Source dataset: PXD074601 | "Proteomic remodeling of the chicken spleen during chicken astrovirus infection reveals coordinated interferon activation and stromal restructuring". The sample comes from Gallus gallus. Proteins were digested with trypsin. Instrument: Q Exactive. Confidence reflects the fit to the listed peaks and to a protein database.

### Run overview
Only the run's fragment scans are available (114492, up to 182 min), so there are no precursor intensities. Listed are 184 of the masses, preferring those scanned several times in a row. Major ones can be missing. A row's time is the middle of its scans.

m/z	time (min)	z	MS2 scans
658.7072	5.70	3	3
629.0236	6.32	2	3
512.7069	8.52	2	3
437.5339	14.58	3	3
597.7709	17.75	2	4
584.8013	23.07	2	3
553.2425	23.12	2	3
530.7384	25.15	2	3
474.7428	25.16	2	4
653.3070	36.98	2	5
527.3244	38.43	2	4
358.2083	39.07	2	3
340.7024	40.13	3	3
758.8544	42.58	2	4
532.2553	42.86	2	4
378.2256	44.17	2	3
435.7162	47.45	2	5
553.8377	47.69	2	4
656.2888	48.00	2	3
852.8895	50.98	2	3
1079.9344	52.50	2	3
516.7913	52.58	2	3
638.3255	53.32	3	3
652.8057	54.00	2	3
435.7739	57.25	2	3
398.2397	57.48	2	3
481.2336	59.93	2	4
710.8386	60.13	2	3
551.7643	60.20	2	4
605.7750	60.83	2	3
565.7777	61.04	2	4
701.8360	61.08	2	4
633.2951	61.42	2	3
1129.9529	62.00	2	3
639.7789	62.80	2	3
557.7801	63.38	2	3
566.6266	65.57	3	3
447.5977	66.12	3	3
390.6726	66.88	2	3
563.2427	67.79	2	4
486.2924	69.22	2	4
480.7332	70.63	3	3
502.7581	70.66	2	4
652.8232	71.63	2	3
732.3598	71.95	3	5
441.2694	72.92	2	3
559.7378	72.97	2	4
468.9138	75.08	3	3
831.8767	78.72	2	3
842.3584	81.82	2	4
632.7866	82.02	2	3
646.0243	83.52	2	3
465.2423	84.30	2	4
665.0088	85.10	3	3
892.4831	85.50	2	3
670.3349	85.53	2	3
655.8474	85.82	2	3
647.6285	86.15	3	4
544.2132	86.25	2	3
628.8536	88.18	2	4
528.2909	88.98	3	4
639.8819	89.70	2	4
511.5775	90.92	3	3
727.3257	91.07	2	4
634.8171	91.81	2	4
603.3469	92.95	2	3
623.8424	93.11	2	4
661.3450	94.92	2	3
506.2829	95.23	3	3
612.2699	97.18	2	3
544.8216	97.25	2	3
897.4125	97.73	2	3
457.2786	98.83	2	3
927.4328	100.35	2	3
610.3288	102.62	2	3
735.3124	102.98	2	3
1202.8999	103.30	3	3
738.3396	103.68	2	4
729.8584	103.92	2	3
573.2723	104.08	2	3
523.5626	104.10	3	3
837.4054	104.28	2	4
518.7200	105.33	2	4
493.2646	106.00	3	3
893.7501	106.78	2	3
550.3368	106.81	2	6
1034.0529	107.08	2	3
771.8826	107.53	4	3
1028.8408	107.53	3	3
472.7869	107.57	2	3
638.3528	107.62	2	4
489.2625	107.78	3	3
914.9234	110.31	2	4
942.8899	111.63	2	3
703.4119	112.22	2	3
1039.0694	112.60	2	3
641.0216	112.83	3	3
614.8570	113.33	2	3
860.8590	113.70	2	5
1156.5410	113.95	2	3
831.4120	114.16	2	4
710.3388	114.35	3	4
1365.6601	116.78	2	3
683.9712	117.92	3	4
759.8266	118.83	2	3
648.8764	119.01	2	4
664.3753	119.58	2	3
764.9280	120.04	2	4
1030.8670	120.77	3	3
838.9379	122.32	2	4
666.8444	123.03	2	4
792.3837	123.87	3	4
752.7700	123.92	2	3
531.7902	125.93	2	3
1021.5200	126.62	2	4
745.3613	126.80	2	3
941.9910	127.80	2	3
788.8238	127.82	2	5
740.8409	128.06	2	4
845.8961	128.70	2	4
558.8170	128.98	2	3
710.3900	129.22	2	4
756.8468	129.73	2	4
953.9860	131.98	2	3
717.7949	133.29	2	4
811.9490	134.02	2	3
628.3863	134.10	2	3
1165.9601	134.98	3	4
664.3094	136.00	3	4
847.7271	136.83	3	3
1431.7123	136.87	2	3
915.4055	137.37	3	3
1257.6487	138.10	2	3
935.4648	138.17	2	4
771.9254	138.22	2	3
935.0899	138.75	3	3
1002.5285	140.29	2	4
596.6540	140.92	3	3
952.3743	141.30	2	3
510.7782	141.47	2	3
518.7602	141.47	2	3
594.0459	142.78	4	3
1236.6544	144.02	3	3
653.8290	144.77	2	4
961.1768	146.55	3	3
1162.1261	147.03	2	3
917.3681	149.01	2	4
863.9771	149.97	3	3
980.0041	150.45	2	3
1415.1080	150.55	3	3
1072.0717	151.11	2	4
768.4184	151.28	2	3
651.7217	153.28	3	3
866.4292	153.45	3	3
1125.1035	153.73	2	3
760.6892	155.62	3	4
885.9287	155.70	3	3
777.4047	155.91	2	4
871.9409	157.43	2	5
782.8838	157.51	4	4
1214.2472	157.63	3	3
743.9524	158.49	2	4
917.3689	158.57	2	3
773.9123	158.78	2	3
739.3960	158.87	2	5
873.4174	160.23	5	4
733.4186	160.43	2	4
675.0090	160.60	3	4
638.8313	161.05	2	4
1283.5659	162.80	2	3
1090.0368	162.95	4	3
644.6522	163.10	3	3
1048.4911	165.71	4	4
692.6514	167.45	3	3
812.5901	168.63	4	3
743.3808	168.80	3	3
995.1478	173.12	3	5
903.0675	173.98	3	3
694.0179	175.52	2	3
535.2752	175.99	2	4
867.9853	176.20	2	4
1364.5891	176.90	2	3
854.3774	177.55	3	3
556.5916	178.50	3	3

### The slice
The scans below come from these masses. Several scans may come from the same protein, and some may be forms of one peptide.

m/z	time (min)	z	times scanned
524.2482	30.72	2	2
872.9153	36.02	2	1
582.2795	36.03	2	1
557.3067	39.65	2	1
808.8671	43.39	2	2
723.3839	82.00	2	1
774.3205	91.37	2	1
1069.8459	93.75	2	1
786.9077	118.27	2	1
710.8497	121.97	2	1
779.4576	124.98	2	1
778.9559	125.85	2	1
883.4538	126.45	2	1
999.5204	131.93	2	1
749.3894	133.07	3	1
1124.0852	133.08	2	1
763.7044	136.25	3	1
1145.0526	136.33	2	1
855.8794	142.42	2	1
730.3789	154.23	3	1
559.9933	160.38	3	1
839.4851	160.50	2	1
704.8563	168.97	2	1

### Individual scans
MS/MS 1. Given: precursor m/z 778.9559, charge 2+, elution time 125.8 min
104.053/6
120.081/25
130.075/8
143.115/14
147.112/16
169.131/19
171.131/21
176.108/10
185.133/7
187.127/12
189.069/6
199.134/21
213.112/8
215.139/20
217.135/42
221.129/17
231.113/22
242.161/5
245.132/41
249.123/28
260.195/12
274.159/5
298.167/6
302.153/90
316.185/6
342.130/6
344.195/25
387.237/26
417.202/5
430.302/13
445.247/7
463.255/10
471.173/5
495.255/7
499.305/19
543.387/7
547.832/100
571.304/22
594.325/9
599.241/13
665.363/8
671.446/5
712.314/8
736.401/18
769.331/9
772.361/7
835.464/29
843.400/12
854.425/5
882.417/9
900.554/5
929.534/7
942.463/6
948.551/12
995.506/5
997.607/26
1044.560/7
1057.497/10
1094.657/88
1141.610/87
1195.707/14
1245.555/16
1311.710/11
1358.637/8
What each peak is:
- y1, 147.112
- y2, 260.195
- y4, 430.302
- y9, 900.554
- y10, 997.607
- y10^2, 499.305
- y11, 1094.657
- y11^2, 547.832
- y12, 1195.707
- b2, 249.123
- b4, 463.255
- b2-H2O, 231.113
- b3-H2O, 344.195
- b4-H2O, 445.247
- a2, 221.129
- int TIT, 316.185
- int PPTAQ, 495.255
- int PPTAQV, 594.325
- imm F, 120.081
Assignment: FTITPPTAQVAAVLK
How sure: 98%
Competing matches: nothing close
Looks chimeric with: IMGIPDEEQIGLLK (2+, m/z 778.42): b2 245.132, b3 302.153, y5 543.387, y6 671.446, y8 929.534, y9 1044.560, y10 1141.610, y12 1311.710

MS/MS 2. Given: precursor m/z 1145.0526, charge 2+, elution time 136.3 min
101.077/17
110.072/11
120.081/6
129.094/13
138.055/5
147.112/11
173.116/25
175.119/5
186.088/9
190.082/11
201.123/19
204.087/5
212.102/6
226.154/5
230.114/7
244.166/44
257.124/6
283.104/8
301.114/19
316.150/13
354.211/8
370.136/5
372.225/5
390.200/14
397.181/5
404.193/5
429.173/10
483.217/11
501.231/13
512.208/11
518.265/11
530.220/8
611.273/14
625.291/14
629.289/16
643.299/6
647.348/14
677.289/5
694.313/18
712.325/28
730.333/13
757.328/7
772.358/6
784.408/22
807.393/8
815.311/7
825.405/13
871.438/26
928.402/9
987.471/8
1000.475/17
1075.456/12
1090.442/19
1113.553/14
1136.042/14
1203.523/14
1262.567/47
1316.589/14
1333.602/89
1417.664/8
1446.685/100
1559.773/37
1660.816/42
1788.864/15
What each peak is:
- y1, 147.112
- y2, 244.166
- y3, 372.225
- y5, 647.348
- y6, 784.408
- y7, 871.438
- y8, 1000.475
- y9, 1113.553
- y10, 1262.567
- y11, 1333.602
- y12, 1446.685
- y13, 1559.773
- y14, 1660.816
- y15, 1788.864
- y17^2, 987.471
- b2, 201.123
- b3, 316.150
- b5, 501.231
- b6, 629.289
- b7, 730.333
- y2-H2O, 226.154
- y3-H2O, 354.211
- y11-NH3, 1316.589
- b5-H2O, 483.217
- b6-H2O, 611.273
- b7-H2O, 712.325
- b8-H2O, 825.405
- parent-H2O^2, 1136.042
- int GQ, 186.088
- int QT-H2O, 212.102
- int QT, 230.114
- int QQ, 257.124
- int DGQ, 301.114
- int QFQ, 404.193
- int DGQQ, 429.173
- imm H, 110.072
- imm F, 120.081
Assignment: SIDGQQTIIAC(mmts)IESHQFQPK
How sure: 99%
Competing matches: nothing close

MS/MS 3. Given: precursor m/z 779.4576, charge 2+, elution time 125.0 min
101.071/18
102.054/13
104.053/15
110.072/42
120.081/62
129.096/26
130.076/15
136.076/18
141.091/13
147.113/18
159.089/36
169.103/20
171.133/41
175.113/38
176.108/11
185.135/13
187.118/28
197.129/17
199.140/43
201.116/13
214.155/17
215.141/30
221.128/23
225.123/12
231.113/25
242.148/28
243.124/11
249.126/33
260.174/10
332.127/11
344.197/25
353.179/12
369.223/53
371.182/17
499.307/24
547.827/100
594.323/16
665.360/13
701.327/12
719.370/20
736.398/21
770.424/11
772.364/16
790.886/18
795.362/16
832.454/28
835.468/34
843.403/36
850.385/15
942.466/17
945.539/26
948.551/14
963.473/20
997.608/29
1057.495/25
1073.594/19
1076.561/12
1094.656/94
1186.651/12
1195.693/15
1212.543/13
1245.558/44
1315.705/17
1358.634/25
What each peak is:
- y1, 147.113
- y10, 997.608
- y10^2, 499.307
- y11, 1094.656
- y11^2, 547.827
- y12, 1195.693
- b2, 249.126
- b2-H2O, 231.113
- b3-H2O, 344.197
- a2, 221.128
- int VAA, 242.148
- int PPTAQV, 594.323
- imm Q, 101.071
- imm F, 120.081
Assignment: FTITPPTAQVAAVLK as its M+1 isotope
How sure: 65%
Competing matches: nothing close

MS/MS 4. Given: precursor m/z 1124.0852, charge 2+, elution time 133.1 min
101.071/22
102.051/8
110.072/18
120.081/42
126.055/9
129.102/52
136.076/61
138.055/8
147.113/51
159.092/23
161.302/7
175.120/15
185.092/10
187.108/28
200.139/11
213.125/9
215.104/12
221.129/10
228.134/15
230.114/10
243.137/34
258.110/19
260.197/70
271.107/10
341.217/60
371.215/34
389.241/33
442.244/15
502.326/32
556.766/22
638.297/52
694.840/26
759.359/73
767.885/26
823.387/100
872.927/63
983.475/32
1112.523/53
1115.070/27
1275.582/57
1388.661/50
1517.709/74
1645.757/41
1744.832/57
What each peak is:
- y1, 147.113
- y2, 260.197
- y3, 389.241
- y4, 502.326
- b4, 442.244
- b9, 983.475
- b10, 1112.523
- b10^2, 556.766
- b11, 1275.582
- b11^2, 638.297
- b12, 1388.661
- b12^2, 694.840
- b13, 1517.709
- b13^2, 759.359
- b14, 1645.757
- b14^2, 823.387
- b15, 1744.832
- b15^2, 872.927
- a2, 129.102
- parent-NH3^2, 1115.070
- int QV-CO, 200.139
- int QV, 228.134
- int EQ-CO, 230.114
- int EQ, 258.110
- int QVL, 341.217
- imm Q, 101.071
- imm Y, 136.076
Assignment: VGERPISEDEYLEQVLELK as its M+1 isotope
How sure: 99%
Competing matches: nothing close

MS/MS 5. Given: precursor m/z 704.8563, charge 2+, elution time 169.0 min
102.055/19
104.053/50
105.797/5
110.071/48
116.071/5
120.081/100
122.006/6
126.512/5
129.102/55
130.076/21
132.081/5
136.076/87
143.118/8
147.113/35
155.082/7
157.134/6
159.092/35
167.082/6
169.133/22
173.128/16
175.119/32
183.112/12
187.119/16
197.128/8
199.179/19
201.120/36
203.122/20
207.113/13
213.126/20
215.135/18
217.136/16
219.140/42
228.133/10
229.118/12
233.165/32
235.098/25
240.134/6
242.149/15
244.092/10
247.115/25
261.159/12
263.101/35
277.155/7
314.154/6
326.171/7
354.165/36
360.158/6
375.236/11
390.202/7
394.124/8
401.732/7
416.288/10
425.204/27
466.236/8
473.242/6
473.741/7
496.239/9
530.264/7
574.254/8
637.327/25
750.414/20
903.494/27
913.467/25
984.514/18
What each peak is:
- y1, 175.119
- y3, 375.236
- y5, 637.327
- y6, 750.414
- y7, 913.467
- y8, 984.514
- b3, 354.165
- b4, 425.204
- b5, 496.239
- y4-NH3, 473.242
- a3, 326.171
- imm E, 102.055
- imm F, 120.081
- imm Y, 136.076
Assignment: (pyro)-QELAAYIFDTVR
How sure: 99%
Competing matches: nothing close

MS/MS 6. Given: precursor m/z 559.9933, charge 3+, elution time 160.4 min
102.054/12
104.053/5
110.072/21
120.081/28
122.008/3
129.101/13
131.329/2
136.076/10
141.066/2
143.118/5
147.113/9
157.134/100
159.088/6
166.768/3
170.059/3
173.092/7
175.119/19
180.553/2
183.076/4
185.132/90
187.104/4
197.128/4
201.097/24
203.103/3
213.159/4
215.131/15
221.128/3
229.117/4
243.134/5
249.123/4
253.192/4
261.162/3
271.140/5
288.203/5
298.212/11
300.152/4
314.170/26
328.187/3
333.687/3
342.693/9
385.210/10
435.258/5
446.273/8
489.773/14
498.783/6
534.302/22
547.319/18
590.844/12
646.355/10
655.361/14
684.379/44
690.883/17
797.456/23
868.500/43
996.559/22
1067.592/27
What each peak is:
- y1, 175.119
- y4, 446.273
- y5, 547.319
- y6, 684.379
- y6^2, 342.693
- y7, 797.456
- y8, 868.500
- y9, 996.559
- y9^2, 498.783
- y10, 1067.592
- y10^2, 534.302
- y11^2, 590.844
- y12^2, 655.361
- y13^2, 690.883
- b3, 298.212
- y6-H2O^2, 333.687
- y9-H2O^2, 489.773
- y12-H2O^2, 646.355
- a2, 157.134
- int EL, 243.134
- int AQA, 271.140
- int LAE, 314.170
- int AELA, 385.210
- imm E, 102.054
- imm H, 110.072
Assignment: ALLAELAQALHTSLAR
How sure: 99%
Competing matches: nothing close

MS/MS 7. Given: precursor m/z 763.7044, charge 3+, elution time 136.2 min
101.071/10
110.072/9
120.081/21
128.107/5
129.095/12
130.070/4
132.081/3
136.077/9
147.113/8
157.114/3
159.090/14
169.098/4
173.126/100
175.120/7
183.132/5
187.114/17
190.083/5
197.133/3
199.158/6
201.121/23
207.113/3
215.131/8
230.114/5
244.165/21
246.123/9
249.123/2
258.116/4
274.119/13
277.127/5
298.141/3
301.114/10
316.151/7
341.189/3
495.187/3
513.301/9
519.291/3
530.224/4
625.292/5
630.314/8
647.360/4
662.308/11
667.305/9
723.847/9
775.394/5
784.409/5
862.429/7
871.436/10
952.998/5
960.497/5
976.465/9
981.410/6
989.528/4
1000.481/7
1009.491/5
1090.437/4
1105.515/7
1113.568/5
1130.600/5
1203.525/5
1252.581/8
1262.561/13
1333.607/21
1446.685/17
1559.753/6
The same neutral mass as scan 2, in a different charge state and at about the same time. Recurring here: scan 2's y6, y7, y8, y9, y10, y11, y12 and y13.
What each peak is:
- y1, 147.113
- y2, 244.165
- y4, 519.291
- y5, 647.360
- y6, 784.409
- y7, 871.436
- y8, 1000.481
- y9, 1113.568
- y10, 1262.561
- y11, 1333.607
- y11^2, 667.305
- y12, 1446.685
- y12^2, 723.847
- y13, 1559.753
- b2, 201.121
- b3, 316.151
- y5-NH3, 630.314
- b3-H2O, 298.141
- a2, 173.126
- int QT, 230.114
- int DGQ, 301.114
- imm Q, 101.071
- imm H, 110.072
- imm F, 120.081
Assignment: SIDGQQTIIAC(mmts)IESHQFQPK
How sure: 99%
Competing matches: nothing close
Looks chimeric with: SWFENSIC(mmts)PIQR (2+, m/z 763.35): y1 175.120, b2 274.119, y5 662.308, y6 775.394, y7 862.429, y8 976.465, y9 1105.515, y10 1252.581

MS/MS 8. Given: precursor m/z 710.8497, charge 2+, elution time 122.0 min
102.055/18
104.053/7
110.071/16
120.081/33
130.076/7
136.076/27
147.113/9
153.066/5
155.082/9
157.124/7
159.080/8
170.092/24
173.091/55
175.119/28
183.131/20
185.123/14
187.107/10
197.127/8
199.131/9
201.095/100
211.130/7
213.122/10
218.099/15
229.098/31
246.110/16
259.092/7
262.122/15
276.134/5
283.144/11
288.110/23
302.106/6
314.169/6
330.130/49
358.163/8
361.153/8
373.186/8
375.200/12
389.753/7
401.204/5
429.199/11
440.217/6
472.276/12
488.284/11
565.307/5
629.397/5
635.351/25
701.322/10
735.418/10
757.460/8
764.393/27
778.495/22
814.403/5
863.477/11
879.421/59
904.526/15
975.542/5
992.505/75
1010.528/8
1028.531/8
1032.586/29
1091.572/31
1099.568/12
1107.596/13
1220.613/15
What each peak is:
- y1, 175.119
- y3, 375.200
- y4, 488.284
- y5, 635.351
- y6, 764.393
- y7, 879.421
- y7^2, 440.217
- y8, 992.505
- y9, 1091.572
- y10, 1220.613
- b3, 330.130
- b4, 429.199
- a2, 173.091
- a4, 401.204
- int LAE, 314.169
- int EEV, 358.163
- imm E, 102.055
- imm F, 120.081
Assignment: AEEVLN(deam)EFLAER
How sure: 99%
Competing matches: nothing close

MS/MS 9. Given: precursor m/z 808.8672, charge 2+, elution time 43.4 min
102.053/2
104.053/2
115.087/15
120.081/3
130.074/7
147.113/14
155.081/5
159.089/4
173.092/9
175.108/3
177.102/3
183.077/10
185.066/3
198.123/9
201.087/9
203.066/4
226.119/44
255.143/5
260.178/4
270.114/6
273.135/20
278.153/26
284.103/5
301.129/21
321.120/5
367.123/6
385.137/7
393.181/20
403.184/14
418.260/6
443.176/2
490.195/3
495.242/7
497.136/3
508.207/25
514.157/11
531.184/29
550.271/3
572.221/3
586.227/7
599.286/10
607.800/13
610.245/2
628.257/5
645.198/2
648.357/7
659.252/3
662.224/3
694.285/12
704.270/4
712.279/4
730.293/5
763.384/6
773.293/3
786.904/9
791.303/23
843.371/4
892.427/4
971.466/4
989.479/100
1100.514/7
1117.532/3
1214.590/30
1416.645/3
What each peak is:
- y1, 147.113
- y6, 648.357
- y7, 763.384
- y8, 892.427
- y9, 989.479
- y9^2, 495.242
- y10, 1117.532
- y11, 1214.590
- y11^2, 607.800
- y13, 1416.645
- b2, 201.087
- b6, 628.257
- y9-H2O, 971.466
- y10-NH3, 1100.514
- y10-H2O^2, 550.271
- y11-NH3^2, 599.286
- b2-H2O, 183.077
- b4-H2O, 385.137
- b6-H2O, 610.245
- a2, 173.092
- int PEDT, 443.176
- int PEDTE, 572.221
- int PEDTES, 659.252
Assignment: EASDPQPEDTESALK
How sure: 99%
Competing matches: nothing close

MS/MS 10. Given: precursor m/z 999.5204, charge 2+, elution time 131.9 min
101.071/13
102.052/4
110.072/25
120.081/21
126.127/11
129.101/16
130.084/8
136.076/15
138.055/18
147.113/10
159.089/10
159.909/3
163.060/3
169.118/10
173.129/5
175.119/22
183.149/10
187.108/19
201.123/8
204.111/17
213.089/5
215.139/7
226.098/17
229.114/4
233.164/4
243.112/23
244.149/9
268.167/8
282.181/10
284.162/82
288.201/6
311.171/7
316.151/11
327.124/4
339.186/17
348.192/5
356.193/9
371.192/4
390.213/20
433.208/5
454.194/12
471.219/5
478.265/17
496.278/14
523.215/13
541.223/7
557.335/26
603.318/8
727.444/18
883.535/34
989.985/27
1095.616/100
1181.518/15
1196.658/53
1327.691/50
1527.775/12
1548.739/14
What each peak is:
- y1, 175.119
- y2, 288.201
- y5, 557.335
- y7, 727.444
- y9, 883.535
- y11, 1095.616
- y12, 1196.658
- y13, 1327.691
- b2, 243.112
- b3, 356.193
- b4, 471.219
- b4-NH3, 454.194
- b5-NH3, 541.223
- a1, 101.071
- int SL-CO, 173.129
- int SL, 201.123
- int PD, 213.089
- int GLP, 268.167
- int IDS, 316.151
- int SLMT, 433.208
Assignment: QNIDSLMTPDGVGLPTALR
How sure: 99%
Competing matches: nothing close

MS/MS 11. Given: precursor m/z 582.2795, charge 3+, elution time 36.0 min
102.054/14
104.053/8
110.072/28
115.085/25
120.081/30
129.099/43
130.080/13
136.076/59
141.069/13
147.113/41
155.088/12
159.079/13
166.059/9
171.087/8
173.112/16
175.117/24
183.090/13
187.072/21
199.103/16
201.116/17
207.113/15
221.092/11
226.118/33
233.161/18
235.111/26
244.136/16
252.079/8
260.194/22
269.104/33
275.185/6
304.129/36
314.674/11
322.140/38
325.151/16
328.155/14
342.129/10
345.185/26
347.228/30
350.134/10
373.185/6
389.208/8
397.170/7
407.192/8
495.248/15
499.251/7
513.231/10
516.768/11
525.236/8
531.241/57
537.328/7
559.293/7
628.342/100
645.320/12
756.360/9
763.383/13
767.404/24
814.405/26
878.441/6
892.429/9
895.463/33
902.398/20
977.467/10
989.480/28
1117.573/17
Compared with scan 9, the neutral mass is about 128.10 Da heavier. Recurring here: that scan's y1, y7, y8, y9 and y9^2. Shifted by that mass: scan 9's b6 to 756.360 (b7 here).
What each peak is:
- y1, 147.113
- y2, 260.194
- y7, 763.383
- y8, 892.429
- y9, 989.480
- y9^2, 495.248
- b5, 531.241
- b7, 756.360
- y7-H2O^2, 373.185
- b5-H2O, 513.231
- imm E, 102.054
Assignment: KEASDPQPEDTESALK
How sure: 90%
Competing matches: nothing close

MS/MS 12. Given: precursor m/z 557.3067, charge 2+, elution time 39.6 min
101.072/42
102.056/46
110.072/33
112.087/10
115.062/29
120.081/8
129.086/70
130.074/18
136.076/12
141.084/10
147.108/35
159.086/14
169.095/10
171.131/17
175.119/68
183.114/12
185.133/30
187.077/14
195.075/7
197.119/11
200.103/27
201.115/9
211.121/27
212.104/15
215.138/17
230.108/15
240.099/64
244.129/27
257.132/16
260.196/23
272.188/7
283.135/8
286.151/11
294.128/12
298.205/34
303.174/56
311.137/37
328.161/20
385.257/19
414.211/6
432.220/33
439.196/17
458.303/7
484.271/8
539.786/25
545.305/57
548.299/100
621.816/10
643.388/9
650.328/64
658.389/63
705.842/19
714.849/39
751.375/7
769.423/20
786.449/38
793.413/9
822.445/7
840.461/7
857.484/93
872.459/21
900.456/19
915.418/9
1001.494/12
What each peak is:
- y1, 175.119
- y2, 303.174
- y3, 432.220
- y4, 545.305
- y5, 658.389
- y6, 786.449
- y7, 857.484
- b3, 328.161
- y2-NH3, 286.151
- y3-H2O, 414.211
- y6-NH3, 769.423
- y7-NH3, 840.461
- y8-H2O^2, 484.271
- b2-NH3, 240.099
- b3-NH3, 311.137
- b4-NH3, 439.196
- b7-H2O, 793.413
- a1, 101.072
- parent-H2O^2, 548.299
- int QA, 200.103
- imm E, 102.056
- imm R-NH3, 112.087
Assignment: QQAQLLEQR
How sure: 99%
Competing matches: nothing close

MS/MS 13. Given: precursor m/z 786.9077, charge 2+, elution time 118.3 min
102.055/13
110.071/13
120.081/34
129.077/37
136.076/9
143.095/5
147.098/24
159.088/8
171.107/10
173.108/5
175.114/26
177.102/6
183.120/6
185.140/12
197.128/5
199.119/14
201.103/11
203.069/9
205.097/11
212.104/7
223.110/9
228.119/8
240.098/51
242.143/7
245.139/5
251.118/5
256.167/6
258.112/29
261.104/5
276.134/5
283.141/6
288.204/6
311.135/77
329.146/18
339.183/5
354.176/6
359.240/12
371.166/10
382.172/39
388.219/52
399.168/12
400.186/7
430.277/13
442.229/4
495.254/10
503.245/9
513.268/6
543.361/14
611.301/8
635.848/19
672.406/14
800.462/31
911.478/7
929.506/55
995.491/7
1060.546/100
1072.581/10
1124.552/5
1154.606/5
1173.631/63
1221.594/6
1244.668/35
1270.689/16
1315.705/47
What each peak is:
- y2, 288.204
- y3, 359.240
- y4, 430.277
- y5, 543.361
- y6, 672.406
- y7, 800.462
- y8, 929.506
- y9, 1060.546
- y10, 1173.631
- y11, 1244.668
- y12, 1315.705
- b2, 258.112
- b3, 329.146
- b4, 400.186
- b5, 513.268
- b2-H2O, 240.098
- b3-H2O, 311.135
- b4-H2O, 382.172
- b5-H2O, 495.254
- a1, 102.055
- int AAL, 256.167
- int QELA, 442.229
Assignment: EQAALMEQELAALR
How sure: 99%
Competing matches: nothing close

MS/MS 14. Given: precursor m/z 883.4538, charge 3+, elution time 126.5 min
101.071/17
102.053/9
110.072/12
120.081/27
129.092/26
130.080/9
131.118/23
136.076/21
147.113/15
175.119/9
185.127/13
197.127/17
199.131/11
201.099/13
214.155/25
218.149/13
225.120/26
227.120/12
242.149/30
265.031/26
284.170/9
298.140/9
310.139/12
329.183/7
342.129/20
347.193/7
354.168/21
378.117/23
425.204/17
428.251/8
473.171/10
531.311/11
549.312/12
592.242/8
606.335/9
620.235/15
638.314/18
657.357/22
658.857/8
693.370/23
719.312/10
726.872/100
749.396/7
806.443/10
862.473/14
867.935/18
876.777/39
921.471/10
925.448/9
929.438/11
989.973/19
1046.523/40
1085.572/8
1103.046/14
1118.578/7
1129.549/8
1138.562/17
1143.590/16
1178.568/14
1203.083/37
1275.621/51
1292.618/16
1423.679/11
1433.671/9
What each peak is:
- y1, 147.113
- y2, 218.149
- y3, 347.193
- y5, 531.311
- y10, 1085.572
- y15^2, 867.935
- y16^2, 925.448
- y17^2, 989.973
- y18^2, 1046.523
- y19^2, 1103.046
- y20^2, 1138.562
- y21^2, 1203.083
- b2, 242.149
- y3-H2O, 329.183
- y20-H2O^2, 1129.549
- b2-NH3, 225.120
- b3-NH3, 354.168
- b4-NH3, 425.204
- b16-NH3^2, 929.438
- a1, 101.071
- a2, 214.155
- parent-H2O^3, 876.777
- imm Y, 136.076
Assignment: QLEALLEDERNSYAQNLQALEAK as its M+2 isotope
How sure: 99%
Competing matches: nothing close

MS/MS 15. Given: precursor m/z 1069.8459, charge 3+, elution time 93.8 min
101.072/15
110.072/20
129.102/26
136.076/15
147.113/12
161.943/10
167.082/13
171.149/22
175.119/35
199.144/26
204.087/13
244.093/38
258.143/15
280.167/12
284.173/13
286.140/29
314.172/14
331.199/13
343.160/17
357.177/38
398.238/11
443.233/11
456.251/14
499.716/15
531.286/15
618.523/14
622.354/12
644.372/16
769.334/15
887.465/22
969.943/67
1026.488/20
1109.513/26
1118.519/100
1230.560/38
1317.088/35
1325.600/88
What each peak is:
- y1, 175.119
- y5, 531.286
- y6, 644.372
- y8, 887.465
- y17^2, 969.943
- y18^2, 1026.488
- y20^2, 1118.519
- b2, 199.144
- b3, 314.172
- y20-H2O^2, 1109.513
- a2, 171.149
- int DQ, 244.093
- int TPS, 286.140
- int VDQ, 343.160
- int DQL, 357.177
- imm Q, 101.072
- imm H, 110.072
Assignment: VVDQLAENTPSLPNHTETEQDQDLAGLDR as its M+2 isotope
How sure: 75%
Competing matches: VVDQLAEN(deam)TPSLPNHTETEQDQDLAGLDR as its M+1 isotope (10%)
Deamidation and a 13C precursor both add about 1 Da.

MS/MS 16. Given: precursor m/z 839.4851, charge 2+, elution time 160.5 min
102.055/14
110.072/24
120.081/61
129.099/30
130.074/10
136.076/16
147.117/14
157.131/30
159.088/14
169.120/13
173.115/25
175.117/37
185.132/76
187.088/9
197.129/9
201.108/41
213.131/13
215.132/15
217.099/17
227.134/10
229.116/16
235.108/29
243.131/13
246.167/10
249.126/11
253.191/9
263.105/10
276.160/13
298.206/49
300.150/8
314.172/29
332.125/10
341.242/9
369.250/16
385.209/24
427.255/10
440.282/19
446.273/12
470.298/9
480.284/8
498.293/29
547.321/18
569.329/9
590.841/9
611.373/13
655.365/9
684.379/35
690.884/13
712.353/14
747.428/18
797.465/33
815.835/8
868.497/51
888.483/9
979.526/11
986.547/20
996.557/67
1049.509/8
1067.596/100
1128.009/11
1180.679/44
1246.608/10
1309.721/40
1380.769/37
The same neutral mass as scan 6, at another charge and at about the same time. Recurring here: that scan's y6, y7, y8, y9, y10, y11^2, y12^2 and y13^2.
What each peak is:
- y1, 175.117
- y4, 446.273
- y5, 547.321
- y6, 684.379
- y7, 797.465
- y8, 868.497
- y9, 996.557
- y10, 1067.596
- y11, 1180.679
- y11^2, 590.841
- y12, 1309.721
- y12^2, 655.365
- y13, 1380.769
- y13^2, 690.884
- y14^2, 747.428
- b2, 185.132
- b4, 369.250
- b5, 498.293
- b6, 611.373
- y9-NH3, 979.526
- b5-H2O, 480.284
- a2, 157.131
- a5, 470.298
- int LAE, 314.172
- int AELA, 385.209
- int LLAE, 427.255
- imm E, 102.055
- imm H, 110.072
Assignment: ALLAELAQALHTSLAR
How sure: 99%
Competing matches: nothing close

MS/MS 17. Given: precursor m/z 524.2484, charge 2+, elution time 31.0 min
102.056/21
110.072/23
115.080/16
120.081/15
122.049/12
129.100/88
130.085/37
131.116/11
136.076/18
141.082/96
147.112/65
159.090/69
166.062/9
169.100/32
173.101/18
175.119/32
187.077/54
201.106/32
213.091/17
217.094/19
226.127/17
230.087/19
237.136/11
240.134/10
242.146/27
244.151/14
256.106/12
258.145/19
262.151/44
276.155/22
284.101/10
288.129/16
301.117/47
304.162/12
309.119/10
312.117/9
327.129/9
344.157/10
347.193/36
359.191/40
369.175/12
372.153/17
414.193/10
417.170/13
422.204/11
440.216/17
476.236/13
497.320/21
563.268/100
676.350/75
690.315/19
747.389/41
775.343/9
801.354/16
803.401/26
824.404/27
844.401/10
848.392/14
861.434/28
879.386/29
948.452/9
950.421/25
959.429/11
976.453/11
What each peak is:
- y1, 147.112
- y2, 276.155
- y3, 347.193
- y4, 476.236
- y5, 563.268
- y6, 676.350
- y7, 747.389
- y8, 861.434
- y9, 976.453
- b3, 301.117
- b4, 372.153
- y1-NH3, 130.085
- y2-H2O, 258.145
- y8-NH3, 844.401
- y9-NH3, 959.429
- a4, 344.157
- imm E, 102.056
Assignment: ADNALSEAEK
How sure: 90%
Competing matches: nothing close

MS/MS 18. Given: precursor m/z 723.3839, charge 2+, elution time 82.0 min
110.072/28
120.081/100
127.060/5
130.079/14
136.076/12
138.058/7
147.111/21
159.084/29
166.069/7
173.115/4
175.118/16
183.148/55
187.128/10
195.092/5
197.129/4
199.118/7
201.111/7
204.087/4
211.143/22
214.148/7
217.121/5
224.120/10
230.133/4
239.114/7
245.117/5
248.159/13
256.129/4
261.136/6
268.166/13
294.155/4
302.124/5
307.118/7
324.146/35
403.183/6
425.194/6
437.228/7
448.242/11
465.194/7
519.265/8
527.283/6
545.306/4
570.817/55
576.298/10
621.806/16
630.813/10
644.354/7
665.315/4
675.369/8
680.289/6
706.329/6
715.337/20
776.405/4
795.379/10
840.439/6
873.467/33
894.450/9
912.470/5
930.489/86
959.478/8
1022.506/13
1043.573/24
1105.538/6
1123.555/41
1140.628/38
What each peak is:
- y1, 147.111
- y2, 248.159
- y4, 448.242
- y5, 576.298
- y6, 675.369
- y7, 776.405
- y8, 873.467
- y9, 930.489
- y10, 1043.573
- y11, 1140.628
- y11^2, 570.817
- y12^2, 644.354
- y9-H2O, 912.470
- int PL-CO, 183.148
- int PL, 211.143
- int GPT, 256.129
- int PLG, 268.166
- imm F, 120.081
Assignment: TGFPLGPTVQAETK
How sure: 99%
Competing matches: nothing close
Looks chimeric with: WHTQVFEGTWR (2+, m/z 723.85): y1 175.118, b2 324.146, b3 425.194, y4 519.265, y6 795.379, y7 894.450, y8 1022.506, y9 1123.555

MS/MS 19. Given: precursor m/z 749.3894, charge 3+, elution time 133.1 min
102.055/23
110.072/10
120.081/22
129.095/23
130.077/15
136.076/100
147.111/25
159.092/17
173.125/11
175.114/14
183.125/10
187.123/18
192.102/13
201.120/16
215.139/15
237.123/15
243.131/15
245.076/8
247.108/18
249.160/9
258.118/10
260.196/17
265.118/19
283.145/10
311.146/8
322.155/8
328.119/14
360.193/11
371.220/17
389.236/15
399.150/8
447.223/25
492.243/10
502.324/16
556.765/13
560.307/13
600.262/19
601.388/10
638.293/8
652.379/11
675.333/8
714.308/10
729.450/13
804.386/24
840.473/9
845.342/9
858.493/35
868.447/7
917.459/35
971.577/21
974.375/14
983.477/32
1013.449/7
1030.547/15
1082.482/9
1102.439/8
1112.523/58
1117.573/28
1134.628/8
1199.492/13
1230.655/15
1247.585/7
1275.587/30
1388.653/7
What each peak is:
- y1, 147.111
- y2, 260.196
- y3, 389.236
- y4, 502.324
- y5, 601.388
- y6, 729.450
- y7, 858.493
- y8, 971.577
- y9, 1134.628
- b6, 652.379
- b8, 868.447
- b9, 983.477
- b9^2, 492.243
- b10, 1112.523
- b10^2, 556.765
- b11, 1275.587
- b11^2, 638.293
- b12, 1388.653
- y7-H2O, 840.473
- a11, 1247.585
- int ED, 245.076
- imm E, 102.055
- imm Y, 136.076
Assignment: VGERPISEDEYLEQVLELK
How sure: 99%
Competing matches: nothing close
Looks chimeric with: YTLSILEDIGGGEK (2+, m/z 747.89): b2 265.118, y5 447.223, y6 560.307, y7 675.333, y9 917.459, y10 1030.547, y11 1117.573, y12 1230.655

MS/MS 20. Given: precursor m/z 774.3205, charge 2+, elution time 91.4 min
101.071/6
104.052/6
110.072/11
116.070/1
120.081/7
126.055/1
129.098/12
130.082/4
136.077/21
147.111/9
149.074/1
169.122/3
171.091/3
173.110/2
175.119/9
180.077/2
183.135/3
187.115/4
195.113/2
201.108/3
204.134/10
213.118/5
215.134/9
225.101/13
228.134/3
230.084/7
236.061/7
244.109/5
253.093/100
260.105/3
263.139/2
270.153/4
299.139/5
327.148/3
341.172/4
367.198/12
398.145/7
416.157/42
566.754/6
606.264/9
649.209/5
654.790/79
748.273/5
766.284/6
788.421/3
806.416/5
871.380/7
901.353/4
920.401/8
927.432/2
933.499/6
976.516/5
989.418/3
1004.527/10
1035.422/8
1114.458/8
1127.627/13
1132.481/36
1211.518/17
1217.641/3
What each peak is:
- y1, 147.111
- y2, 204.134
- y3, 367.198
- y8, 920.401
- y9, 1035.422
- y10, 1132.481
- b2, 253.093
- b3, 416.157
- b3-H2O, 398.145
- a2, 225.101
- int VY, 263.139
- imm H, 110.072
- imm F, 120.081
- imm Y, 136.077
Assignment: DHYPN(deam)GFC(mmts)TVYGK
How sure: 90%
Competing matches: nothing close

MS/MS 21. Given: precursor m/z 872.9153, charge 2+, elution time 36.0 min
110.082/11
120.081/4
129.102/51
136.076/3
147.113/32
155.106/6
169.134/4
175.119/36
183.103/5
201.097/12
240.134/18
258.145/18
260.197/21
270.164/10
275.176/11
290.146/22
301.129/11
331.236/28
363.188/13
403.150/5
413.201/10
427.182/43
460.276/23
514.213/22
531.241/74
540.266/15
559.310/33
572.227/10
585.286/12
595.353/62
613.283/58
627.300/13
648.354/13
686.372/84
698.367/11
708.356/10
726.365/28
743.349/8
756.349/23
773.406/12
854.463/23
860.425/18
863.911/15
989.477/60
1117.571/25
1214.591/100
Same neutral mass as scan 11, at another charge and at about the same time. Shared peaks include scan 11's b5, b7, y1, y2 and y9.
What each peak is:
- y1, 147.113
- y2, 260.197
- y3, 331.236
- y6, 648.354
- y9, 989.477
- y11, 1214.591
- b2, 258.145
- b5, 531.241
- b7, 756.349
- y1-H2O, 129.102
- b2-H2O, 240.134
- b5-NH3, 514.213
- parent-H2O^2, 863.911
Assignment: KEASDPQPEDTESALK
How sure: 90%
Competing matches: nothing close

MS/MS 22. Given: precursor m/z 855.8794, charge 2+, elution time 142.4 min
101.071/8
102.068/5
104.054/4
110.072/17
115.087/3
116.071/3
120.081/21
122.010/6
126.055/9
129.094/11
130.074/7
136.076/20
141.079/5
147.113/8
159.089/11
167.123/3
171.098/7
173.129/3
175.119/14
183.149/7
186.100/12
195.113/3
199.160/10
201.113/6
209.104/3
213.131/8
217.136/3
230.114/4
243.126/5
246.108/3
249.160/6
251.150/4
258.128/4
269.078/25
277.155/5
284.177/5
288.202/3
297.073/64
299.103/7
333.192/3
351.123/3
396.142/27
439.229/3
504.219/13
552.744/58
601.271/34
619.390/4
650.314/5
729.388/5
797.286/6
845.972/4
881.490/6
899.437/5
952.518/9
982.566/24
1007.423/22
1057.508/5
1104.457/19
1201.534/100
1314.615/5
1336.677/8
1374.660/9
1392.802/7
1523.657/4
What each peak is:
- y1, 175.119
- y7, 797.286
- y9, 1007.423
- y9^2, 504.219
- y10^2, 552.744
- y11, 1201.534
- y11^2, 601.271
- y12, 1314.615
- b2, 297.073
- b3, 396.142
- a1, 122.010
- a2, 269.078
- int PP, 195.113
- imm F, 120.081
Assignment: C(mmts)FVLPPPLGTEEC(mmts)GR as its M+1 isotope
How sure: 99%
Competing matches: nothing close

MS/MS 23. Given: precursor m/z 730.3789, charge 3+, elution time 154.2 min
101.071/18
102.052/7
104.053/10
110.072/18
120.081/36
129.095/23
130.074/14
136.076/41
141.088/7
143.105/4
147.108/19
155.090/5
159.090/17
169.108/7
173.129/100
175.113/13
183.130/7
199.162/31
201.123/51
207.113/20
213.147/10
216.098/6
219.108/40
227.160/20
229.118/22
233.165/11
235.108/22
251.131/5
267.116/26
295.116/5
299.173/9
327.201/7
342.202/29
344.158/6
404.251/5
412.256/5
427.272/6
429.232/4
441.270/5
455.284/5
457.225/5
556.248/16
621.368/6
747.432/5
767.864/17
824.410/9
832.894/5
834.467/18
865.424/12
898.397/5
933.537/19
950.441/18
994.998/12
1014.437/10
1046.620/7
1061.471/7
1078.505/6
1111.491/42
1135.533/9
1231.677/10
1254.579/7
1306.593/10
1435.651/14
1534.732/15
What each peak is:
- y3, 404.251
- y8, 950.441
- y9, 1078.505
- y11, 1306.593
- y12, 1435.651
- y13, 1534.732
- y13^2, 767.864
- y14^2, 824.410
- y17^2, 994.998
- b2, 201.123
- b4, 429.232
- y9-NH3, 1061.471
- a2, 173.129
- int LDL, 342.202
- int VLDL, 441.270
- int LDLI, 455.284
- int IVED, 457.225
- imm Q, 101.071
Assignment: TVLDLIVEDLQSNTEDKEK
How sure: 99%
Competing matches: nothing close

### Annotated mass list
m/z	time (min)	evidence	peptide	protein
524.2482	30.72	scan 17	ADNALSEAEK	GBP4L
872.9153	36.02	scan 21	KEASDPQPEDTESALK	CAPZA1
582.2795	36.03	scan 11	KEASDPQPEDTESALK	CAPZA1
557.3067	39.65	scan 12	QQAQLLEQR	GBP4L
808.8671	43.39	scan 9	EASDPQPEDTESALK	CAPZA1
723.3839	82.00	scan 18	TGFPLGPTVQAETK	GBP4L
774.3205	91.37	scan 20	DHYPN(deam)GFC(mmts)TVYGK	CAPZA1
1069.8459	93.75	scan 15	VVDQLAENTPSLPNHTETEQDQDLAGLDR as its M+2 isotope (uncertain)	VIRMA
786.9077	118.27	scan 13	EQAALMEQELAALR	GBP4L
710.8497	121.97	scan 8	AEEVLN(deam)EFLAER	GBP4L
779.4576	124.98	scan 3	FTITPPTAQVAAVLK as its M+1 isotope (uncertain)	CAPZA1, if the peptide is right
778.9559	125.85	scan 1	FTITPPTAQVAAVLK	CAPZA1
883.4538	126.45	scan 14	QLEALLEDERNSYAQNLQALEAK as its M+2 isotope	GBP4L
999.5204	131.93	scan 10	QNIDSLMTPDGVGLPTALR	VIRMA
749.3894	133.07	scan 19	VGERPISEDEYLEQVLELK	GBP4L
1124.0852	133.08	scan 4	VGERPISEDEYLEQVLELK as its M+1 isotope	GBP4L
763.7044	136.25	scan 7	SIDGQQTIIAC(mmts)IESHQFQPK	CAPZA1
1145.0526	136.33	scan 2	SIDGQQTIIAC(mmts)IESHQFQPK	CAPZA1
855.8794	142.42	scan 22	C(mmts)FVLPPPLGTEEC(mmts)GR as its M+1 isotope	GBP4L
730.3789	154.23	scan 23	TVLDLIVEDLQSNTEDKEK	VIRMA
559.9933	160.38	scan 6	ALLAELAQALHTSLAR	GBP4L
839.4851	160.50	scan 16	ALLAELAQALHTSLAR	GBP4L
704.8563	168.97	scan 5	(pyro)-QELAAYIFDTVR	GBP4L

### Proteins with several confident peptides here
- Scans 1, 2, 7, 9, 11, 20 and 21: 5 peptides of F-actin-capping protein subunit alpha-1 (CAPZA1, P13127). These scans cover residues 103-118, 134-166 and 179-193 of its 286 residues. Scan 3 may belong here too.
- Scans 4, 5, 6, 8, 12, 13, 14, 16, 17, 18, 19 and 22: 10 peptides of GB1/RHD3-type G domain-containing protein (GBP4L, A0A8V1ADN6). These scans cover residues 131-144, 264-282, 308-322, 480-495, 528-539, 549-558, 565-573, 583-605, 638-651 and 660-671 of its 693 residues.
- Scans 10, 15 and 23: 3 peptides of Vir like m6A methyltransferase associated (VIRMA, A0A1D5PLG6). These scans cover residues 575-603, 925-943 and 1206-1224 of its 1821 residues.